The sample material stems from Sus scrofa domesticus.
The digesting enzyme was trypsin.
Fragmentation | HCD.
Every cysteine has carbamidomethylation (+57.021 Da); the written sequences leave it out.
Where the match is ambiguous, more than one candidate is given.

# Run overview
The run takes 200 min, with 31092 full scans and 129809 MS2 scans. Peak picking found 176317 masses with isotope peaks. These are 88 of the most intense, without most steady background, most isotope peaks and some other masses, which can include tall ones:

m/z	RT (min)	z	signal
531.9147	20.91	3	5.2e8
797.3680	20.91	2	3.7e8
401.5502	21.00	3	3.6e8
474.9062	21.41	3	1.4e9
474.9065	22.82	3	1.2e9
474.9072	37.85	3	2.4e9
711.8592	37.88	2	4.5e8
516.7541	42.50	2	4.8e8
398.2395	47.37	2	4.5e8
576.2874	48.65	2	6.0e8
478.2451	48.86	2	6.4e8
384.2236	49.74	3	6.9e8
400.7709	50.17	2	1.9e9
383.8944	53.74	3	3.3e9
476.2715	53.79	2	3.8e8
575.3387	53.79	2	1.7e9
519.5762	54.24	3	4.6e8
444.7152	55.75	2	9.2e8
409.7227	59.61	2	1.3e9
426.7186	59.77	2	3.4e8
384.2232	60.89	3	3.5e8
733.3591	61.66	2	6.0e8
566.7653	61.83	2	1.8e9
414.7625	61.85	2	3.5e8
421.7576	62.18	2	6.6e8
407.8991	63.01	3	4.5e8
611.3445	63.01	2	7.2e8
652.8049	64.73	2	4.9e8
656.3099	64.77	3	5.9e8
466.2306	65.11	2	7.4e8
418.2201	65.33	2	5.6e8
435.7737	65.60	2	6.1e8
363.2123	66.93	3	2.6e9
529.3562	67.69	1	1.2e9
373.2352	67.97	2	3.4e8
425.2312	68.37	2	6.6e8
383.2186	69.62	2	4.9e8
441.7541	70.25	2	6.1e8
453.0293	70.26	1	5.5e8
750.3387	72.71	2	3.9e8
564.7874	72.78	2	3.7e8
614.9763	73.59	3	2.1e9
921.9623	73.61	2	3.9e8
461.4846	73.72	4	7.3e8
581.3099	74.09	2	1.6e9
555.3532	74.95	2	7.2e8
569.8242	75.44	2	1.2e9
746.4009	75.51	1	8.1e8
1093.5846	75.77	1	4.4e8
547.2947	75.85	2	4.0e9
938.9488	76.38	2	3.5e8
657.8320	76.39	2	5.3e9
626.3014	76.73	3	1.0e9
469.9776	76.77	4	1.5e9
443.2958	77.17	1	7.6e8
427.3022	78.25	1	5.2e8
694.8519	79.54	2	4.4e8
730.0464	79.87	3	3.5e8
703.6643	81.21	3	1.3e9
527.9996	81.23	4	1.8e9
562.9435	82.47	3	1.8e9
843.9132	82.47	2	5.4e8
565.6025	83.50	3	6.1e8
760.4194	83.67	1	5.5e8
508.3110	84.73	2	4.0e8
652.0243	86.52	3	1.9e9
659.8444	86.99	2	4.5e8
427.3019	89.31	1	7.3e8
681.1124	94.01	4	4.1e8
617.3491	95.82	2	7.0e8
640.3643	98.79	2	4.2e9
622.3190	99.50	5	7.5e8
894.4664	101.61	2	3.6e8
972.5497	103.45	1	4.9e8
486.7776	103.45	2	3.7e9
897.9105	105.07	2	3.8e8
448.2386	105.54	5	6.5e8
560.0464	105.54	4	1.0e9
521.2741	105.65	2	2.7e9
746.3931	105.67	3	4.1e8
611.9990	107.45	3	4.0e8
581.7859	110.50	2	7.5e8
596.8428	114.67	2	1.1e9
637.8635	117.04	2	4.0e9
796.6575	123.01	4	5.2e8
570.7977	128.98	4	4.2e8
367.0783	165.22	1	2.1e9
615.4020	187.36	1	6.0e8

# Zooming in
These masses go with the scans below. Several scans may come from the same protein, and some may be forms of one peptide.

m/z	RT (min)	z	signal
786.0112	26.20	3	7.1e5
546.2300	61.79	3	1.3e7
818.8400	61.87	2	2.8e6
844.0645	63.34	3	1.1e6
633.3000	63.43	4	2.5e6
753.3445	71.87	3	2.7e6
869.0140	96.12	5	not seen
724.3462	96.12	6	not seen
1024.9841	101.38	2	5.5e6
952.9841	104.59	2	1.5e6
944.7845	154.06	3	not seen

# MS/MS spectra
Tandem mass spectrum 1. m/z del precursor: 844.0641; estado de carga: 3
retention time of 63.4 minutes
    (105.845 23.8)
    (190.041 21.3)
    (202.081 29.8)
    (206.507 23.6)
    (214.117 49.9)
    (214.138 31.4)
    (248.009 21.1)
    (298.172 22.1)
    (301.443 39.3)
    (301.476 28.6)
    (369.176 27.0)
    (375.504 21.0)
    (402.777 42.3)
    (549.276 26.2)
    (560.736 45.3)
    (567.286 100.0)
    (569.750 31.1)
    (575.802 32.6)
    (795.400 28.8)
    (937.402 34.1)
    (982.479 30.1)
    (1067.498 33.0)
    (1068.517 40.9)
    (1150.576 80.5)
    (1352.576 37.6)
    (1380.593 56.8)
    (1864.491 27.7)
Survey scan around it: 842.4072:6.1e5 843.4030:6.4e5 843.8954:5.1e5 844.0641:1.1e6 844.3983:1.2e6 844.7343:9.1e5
Fragment assignments:
- y5, 567.286
- y9, 982.479
- y11, 1150.576
- y11^2, 575.802
- b8, 937.402
- b10^2, 569.750
- b12, 1380.593
- y5-H2O, 549.276
- b10-H2O^2, 560.736
- int NS, 202.081
Candidate sequences:
1. SERENYSANSLEPATNSLPADHK 0.60
2. something else 0.40
Source protein: A-kinase anchor protein 2 isoform X1 (A0A480YVP6), if the peptide is right

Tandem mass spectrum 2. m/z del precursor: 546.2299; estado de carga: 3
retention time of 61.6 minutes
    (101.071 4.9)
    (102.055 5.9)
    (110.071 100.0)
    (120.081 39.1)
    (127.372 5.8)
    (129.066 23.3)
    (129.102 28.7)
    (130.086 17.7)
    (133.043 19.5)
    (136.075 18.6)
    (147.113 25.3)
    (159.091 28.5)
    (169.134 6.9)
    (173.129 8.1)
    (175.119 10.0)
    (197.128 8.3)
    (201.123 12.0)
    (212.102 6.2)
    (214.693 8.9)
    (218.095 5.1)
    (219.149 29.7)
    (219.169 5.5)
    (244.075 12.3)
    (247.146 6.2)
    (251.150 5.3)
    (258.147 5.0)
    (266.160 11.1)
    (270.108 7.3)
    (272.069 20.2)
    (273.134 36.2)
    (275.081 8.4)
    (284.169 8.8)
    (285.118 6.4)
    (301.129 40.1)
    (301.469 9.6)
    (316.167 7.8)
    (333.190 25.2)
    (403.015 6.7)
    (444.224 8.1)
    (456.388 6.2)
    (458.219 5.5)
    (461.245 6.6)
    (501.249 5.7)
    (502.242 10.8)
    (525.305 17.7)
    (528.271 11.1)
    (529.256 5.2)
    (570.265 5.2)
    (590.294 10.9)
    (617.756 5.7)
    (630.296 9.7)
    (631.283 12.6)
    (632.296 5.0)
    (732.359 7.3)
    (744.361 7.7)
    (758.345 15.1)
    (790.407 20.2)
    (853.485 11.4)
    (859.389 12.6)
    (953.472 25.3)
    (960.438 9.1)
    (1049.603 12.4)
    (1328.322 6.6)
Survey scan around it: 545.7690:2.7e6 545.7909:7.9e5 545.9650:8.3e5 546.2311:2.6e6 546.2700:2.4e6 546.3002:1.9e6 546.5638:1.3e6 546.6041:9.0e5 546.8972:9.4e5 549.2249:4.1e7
Fragment assignments:
- y1, 147.113
- y2, 284.169
- y4, 502.242
- y5, 631.283
- y6, 744.361
- y7, 859.389
- y8, 960.438
- y11^2, 617.756
- y1-H2O, 129.102
- y1-NH3, 130.086
- y2-H2O, 266.160
- b2-H2O, 272.069
- a1, 102.055
- int GGC, 275.081
- immonium H, 110.071
- immonium C(cam), 133.043
Candidate sequences:
1. ECIGGCTDLESMHK 0.99
Source protein: Glutaredoxin-1 (GLRX, P12309)

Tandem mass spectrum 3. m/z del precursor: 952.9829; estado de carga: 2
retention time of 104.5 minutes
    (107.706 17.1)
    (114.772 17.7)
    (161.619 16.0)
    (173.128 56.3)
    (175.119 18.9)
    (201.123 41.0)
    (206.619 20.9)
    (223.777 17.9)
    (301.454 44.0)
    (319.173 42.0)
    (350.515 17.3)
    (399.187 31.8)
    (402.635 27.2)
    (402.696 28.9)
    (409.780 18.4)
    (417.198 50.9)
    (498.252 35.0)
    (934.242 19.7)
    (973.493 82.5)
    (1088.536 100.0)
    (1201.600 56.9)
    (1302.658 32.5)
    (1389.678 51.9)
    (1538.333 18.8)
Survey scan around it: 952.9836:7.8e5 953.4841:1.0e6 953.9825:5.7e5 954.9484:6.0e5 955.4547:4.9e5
Fragment assignments:
- y1, 175.119
- y3, 319.173
- y10, 973.493
- y11, 1088.536
- y12, 1201.600
- y13, 1302.658
- y14, 1389.678
- b2, 201.123
- b4, 417.198
- b4-H2O, 399.187
- b5-H2O, 498.252
- a2, 173.128
Candidate sequences:
1. TVTDVSTIDGNAAELVSGR 0.99
Source protein: A-kinase anchor protein 2 isoform X1 (A0A480YVP6)

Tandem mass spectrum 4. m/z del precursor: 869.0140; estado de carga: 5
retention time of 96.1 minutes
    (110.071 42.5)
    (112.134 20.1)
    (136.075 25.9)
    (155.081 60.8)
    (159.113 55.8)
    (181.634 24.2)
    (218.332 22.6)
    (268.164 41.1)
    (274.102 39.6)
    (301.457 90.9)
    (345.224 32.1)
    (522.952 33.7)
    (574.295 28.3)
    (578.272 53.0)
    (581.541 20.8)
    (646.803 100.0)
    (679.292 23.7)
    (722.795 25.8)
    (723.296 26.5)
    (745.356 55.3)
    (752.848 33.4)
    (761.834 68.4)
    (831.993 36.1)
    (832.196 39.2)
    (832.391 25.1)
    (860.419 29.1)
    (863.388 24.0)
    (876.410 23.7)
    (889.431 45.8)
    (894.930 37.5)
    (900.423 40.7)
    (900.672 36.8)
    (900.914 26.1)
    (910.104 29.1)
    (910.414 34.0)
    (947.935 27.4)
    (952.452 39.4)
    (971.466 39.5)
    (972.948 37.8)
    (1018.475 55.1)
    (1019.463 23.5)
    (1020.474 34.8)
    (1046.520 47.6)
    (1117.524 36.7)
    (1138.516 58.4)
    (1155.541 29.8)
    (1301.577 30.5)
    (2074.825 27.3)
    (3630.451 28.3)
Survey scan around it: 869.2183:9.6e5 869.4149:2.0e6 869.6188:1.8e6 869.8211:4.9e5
Fragment assignments:
- y3, 345.224
- y5, 574.295
- y8, 889.431
- y9, 1018.475
- y10, 1155.541
- y10^2, 578.272
- y11^2, 646.803
- y13^2, 752.848
- y18^2, 1020.474
- y20^2, 1117.524
- y20^3, 745.356
- y24^3, 910.104
- y26^3, 971.466
- y10-NH3, 1138.516
- b11-H2O, 1046.520
- a2, 159.113
- int PG, 155.081
- int PGI, 268.164
- immonium H, 110.071
- immonium Y, 136.075
Candidate sequences:
1. SVPGITSTPHSLDHPSPFYSPPHN(+0.98)GLLPDHHESLDNDVAR 0.55
2. something else 0.45
Source protein: A-kinase anchor protein 2 isoform X1 (A0A480YVP6), if the peptide is right

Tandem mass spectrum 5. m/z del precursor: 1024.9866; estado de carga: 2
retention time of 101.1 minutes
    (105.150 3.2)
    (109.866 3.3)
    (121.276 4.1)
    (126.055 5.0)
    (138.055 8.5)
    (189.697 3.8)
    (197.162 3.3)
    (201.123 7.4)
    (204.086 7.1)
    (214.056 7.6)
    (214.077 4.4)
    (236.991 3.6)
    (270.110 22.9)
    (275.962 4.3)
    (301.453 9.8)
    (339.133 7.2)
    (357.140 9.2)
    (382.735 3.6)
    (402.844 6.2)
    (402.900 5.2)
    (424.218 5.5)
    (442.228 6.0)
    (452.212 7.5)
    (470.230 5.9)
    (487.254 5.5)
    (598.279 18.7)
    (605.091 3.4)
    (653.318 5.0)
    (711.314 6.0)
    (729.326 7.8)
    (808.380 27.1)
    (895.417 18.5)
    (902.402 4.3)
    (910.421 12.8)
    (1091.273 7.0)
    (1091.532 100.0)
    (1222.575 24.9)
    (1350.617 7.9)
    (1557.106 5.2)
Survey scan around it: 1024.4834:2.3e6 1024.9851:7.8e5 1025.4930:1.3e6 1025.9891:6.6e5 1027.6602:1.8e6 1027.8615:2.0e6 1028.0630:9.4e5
Fragment assignments:
- y7, 711.314
- y8, 808.380
- y9, 895.417
- y11, 1091.532
- y12, 1222.575
- y13, 1350.617
- y18^2, 910.421
- a2, 201.123
- int PGD, 270.110
- int PGDS, 357.140
- int PGDSLQ, 598.279
Candidate sequences:
1. DLPGDSLQMPVSPSSSTSSR selected as M+1 0.90
Source protein: A-kinase anchor protein 2 isoform X1 (A0A480YVP6)

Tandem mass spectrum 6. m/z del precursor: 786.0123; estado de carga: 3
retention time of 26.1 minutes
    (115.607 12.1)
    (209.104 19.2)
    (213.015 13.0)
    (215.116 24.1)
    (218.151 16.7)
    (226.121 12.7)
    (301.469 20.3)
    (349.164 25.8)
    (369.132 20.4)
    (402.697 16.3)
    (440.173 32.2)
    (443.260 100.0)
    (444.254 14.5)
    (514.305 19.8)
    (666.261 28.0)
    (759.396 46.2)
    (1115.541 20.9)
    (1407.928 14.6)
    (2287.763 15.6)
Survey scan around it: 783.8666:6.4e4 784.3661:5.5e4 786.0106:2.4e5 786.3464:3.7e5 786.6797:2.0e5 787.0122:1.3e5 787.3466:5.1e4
Fragment assignments:
- y2, 218.151
- y4, 443.260
- y5, 514.305
- y8, 759.396
- y13, 1115.541
- b2, 209.104
- b3, 369.132
- b4, 440.173
- b6, 666.261
Candidate sequences:
1. AHCAPESQSSGEGGGGQGSTAPQAK 0.90
Source protein: a variant or close relative of A-kinase anchor protein 2 isoform X1 (A0A480YVP6)

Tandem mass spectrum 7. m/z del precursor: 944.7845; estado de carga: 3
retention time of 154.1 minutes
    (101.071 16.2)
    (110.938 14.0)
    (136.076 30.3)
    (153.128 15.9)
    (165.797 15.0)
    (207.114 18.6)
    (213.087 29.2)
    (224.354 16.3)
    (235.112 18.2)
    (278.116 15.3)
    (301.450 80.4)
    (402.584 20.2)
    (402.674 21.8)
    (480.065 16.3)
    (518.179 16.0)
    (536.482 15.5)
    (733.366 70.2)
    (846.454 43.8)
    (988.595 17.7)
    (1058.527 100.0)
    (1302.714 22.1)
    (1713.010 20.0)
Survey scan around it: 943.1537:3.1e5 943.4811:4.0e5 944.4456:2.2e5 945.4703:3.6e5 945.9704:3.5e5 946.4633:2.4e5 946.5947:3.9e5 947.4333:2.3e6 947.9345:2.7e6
Fragment assignments:
- y6, 733.366
- y7, 846.454
- y9, 1058.527
- b2, 235.112
- a2, 207.114
- int PD, 213.087
- int NY, 278.116
- immonium Q, 101.071
- immonium Y, 136.076
Candidate sequences:
1. SFSSTDGDAVNYISSQLPDLPTLCSR selected as M+2 0.55
2. something else 0.45
Source protein: A-kinase anchor protein 2 isoform X1 (A0A480YVP6), if the peptide is right

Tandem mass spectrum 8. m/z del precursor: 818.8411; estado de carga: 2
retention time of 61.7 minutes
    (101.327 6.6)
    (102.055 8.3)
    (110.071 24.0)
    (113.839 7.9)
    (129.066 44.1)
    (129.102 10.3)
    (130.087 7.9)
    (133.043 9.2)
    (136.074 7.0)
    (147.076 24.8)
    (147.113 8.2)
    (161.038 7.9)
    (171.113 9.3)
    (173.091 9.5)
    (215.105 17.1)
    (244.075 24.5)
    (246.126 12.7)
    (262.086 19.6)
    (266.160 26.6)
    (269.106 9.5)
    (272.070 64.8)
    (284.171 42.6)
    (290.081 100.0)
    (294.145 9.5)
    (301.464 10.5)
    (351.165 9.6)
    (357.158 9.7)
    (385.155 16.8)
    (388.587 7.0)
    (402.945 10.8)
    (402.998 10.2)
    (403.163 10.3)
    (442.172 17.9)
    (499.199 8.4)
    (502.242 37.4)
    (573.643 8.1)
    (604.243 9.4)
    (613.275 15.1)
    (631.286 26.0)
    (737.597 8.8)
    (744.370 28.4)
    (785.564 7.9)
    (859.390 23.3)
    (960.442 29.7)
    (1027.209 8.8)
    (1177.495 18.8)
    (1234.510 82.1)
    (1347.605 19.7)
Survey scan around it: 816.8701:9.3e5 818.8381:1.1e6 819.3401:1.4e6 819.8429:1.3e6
Same neutral mass as scan 2, in a different charge state and at about the same time. The peaks in common include scan 2's y1, y2, y4, y5, y6, y7 and y8.
Fragment assignments:
- y1, 147.113
- y2, 284.171
- y4, 502.242
- y5, 631.286
- y6, 744.370
- y7, 859.390
- y8, 960.442
- y10, 1177.495
- y11, 1234.510
- y12, 1347.605
- b2, 290.081
- b3, 403.163
- y1-H2O, 129.102
- y1-NH3, 130.087
- y2-H2O, 266.160
- y5-H2O, 613.275
- b2-H2O, 272.070
- b3-H2O, 385.155
- b4-H2O, 442.172
- b5-H2O, 499.199
- a1, 102.055
- a2, 262.086
- int IG, 171.113
- int MH, 269.106
- immonium H, 110.071
- immonium C(cam), 133.043
Candidate sequences:
1. ECIGGCTDLESMHK 0.99
Source protein: Glutaredoxin-1 (GLRX, P12309)

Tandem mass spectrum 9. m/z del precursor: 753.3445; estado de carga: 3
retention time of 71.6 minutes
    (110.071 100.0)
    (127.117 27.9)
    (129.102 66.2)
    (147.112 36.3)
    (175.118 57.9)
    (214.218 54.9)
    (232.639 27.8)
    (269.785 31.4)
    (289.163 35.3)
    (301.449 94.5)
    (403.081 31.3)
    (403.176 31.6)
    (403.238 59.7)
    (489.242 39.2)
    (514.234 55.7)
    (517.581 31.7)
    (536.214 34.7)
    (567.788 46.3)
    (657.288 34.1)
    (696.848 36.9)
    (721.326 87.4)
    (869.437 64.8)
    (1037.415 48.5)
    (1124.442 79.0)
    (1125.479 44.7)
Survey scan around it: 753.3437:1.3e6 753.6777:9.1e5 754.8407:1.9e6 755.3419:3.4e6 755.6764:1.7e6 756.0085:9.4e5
Fragment assignments:
- y1, 175.118
- y3, 289.163
- y5, 489.242
- y7, 721.326
- y10, 1037.415
- y11, 1124.442
- b5, 514.234
- b8, 869.437
- b10^2, 567.788
- immonium H, 110.071
Candidate sequences:
1. (-17.03)-QAPPHIELHQSNSDTMAEGGR 0.90
Source protein: A-kinase anchor protein 2 isoform X1 (A0A480YVP6)

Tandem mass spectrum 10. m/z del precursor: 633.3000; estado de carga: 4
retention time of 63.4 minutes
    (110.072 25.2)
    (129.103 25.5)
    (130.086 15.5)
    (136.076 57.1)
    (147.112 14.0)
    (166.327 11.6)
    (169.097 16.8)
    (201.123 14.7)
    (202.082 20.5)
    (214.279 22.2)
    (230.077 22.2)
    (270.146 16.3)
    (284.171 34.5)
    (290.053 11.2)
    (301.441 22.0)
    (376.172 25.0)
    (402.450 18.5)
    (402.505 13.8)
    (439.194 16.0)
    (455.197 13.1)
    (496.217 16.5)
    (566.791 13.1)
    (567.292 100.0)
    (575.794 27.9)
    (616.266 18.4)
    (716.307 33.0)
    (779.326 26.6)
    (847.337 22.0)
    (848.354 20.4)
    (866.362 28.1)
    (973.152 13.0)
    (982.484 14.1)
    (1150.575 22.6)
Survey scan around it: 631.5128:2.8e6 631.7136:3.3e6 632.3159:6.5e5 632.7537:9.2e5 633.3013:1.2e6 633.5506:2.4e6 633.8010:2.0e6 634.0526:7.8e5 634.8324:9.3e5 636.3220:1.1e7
Fragment assignments:
- y1, 147.112
- y2, 284.171
- y5, 567.292
- y9, 982.484
- y11, 1150.575
- y11^2, 575.794
- b5, 616.266
- b6, 779.326
- b7, 866.362
- y1-H2O, 129.103
- y1-NH3, 130.086
- y11-H2O^2, 566.791
- b7-H2O, 848.354
- int PA, 169.097
- int SL, 201.123
- int NS, 202.082
- int PAT, 270.146
- immonium H, 110.072
- immonium Y, 136.076
Candidate sequences:
1. SERENYSANSLEPATNSLPADHK 0.90
Source protein: A-kinase anchor protein 2 isoform X1 (A0A480YVP6)

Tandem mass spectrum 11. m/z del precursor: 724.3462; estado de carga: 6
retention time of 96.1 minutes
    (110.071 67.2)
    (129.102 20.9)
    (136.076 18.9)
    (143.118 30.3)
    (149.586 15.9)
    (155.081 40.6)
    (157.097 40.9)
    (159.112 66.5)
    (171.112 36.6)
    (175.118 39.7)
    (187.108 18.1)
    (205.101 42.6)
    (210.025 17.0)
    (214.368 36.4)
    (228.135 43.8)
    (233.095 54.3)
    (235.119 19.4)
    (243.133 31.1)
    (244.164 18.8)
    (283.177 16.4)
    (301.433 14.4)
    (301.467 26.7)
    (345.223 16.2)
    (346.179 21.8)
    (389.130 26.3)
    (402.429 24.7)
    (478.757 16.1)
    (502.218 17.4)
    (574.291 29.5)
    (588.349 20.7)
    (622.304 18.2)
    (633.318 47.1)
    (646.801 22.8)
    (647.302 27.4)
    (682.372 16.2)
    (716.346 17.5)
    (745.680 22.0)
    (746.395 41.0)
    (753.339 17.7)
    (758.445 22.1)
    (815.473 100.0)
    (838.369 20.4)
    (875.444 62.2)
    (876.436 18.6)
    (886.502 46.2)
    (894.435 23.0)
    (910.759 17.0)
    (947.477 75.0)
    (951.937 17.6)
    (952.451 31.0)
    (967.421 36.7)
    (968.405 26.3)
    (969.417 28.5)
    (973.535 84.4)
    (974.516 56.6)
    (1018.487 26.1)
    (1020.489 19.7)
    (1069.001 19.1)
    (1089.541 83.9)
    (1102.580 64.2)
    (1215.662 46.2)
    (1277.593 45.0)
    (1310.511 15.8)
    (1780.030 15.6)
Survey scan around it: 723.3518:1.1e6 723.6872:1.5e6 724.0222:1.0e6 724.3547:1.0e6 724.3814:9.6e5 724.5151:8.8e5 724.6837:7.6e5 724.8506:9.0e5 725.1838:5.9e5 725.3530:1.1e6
Fragment assignments:
- y1, 175.118
- y3, 345.223
- y5, 574.291
- y9, 1018.487
- y11^2, 646.801
- y16^2, 894.435
- y17^2, 951.937
- y18^2, 1020.489
- y19^2, 1069.001
- b2, 187.108
- b24^2, 1277.593
- a2, 159.112
- immonium H, 110.071
- immonium Y, 136.076
- y11^2 M+1, 647.302
Candidate sequences:
1. SVPGITSTPHSLDHPSPFYSPPHN(+0.98)GLLPDHHESLDNDVAR 0.85
2. something else 0.15
Source protein: A-kinase anchor protein 2 isoform X1 (A0A480YVP6)

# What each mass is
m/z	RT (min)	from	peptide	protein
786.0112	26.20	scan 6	AHCAPESQSSGEGGGGQGSTAPQAK	a variant or close relative of A-kinase anchor protein 2 isoform X1 (A0A480YVP6)
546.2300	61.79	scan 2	ECIGGCTDLESMHK	GLRX
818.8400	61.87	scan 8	ECIGGCTDLESMHK	GLRX
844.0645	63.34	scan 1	SERENYSANSLEPATNSLPADHK (uncertain)	A-kinase anchor protein 2 isoform X1 (A0A480YVP6), if the peptide is right
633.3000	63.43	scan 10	SERENYSANSLEPATNSLPADHK	A-kinase anchor protein 2 isoform X1 (A0A480YVP6)
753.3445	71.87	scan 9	(-17.03)-QAPPHIELHQSNSDTMAEGGR	A-kinase anchor protein 2 isoform X1 (A0A480YVP6)
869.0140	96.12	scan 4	SVPGITSTPHSLDHPSPFYSPPHN(+0.98)GLLPDHHESLDNDVAR (uncertain)	A-kinase anchor protein 2 isoform X1 (A0A480YVP6), if the peptide is right
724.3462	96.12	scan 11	SVPGITSTPHSLDHPSPFYSPPHN(+0.98)GLLPDHHESLDNDVAR	A-kinase anchor protein 2 isoform X1 (A0A480YVP6)
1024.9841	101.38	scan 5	DLPGDSLQMPVSPSSSTSSR selected as M+1	A-kinase anchor protein 2 isoform X1 (A0A480YVP6)
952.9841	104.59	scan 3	TVTDVSTIDGNAAELVSGR	A-kinase anchor protein 2 isoform X1 (A0A480YVP6)
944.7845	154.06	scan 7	SFSSTDGDAVNYISSQLPDLPTLCSR selected as M+2 (uncertain)	A-kinase anchor protein 2 isoform X1 (A0A480YVP6), if the peptide is right

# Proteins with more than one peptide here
- Scans 3, 5, 6, 9, 10 and 11: 6 peptides of A-kinase anchor protein 2 isoform X1 (A0A480YVP6) or of its close relatives. Scans 1, 4 and 7 may belong here too.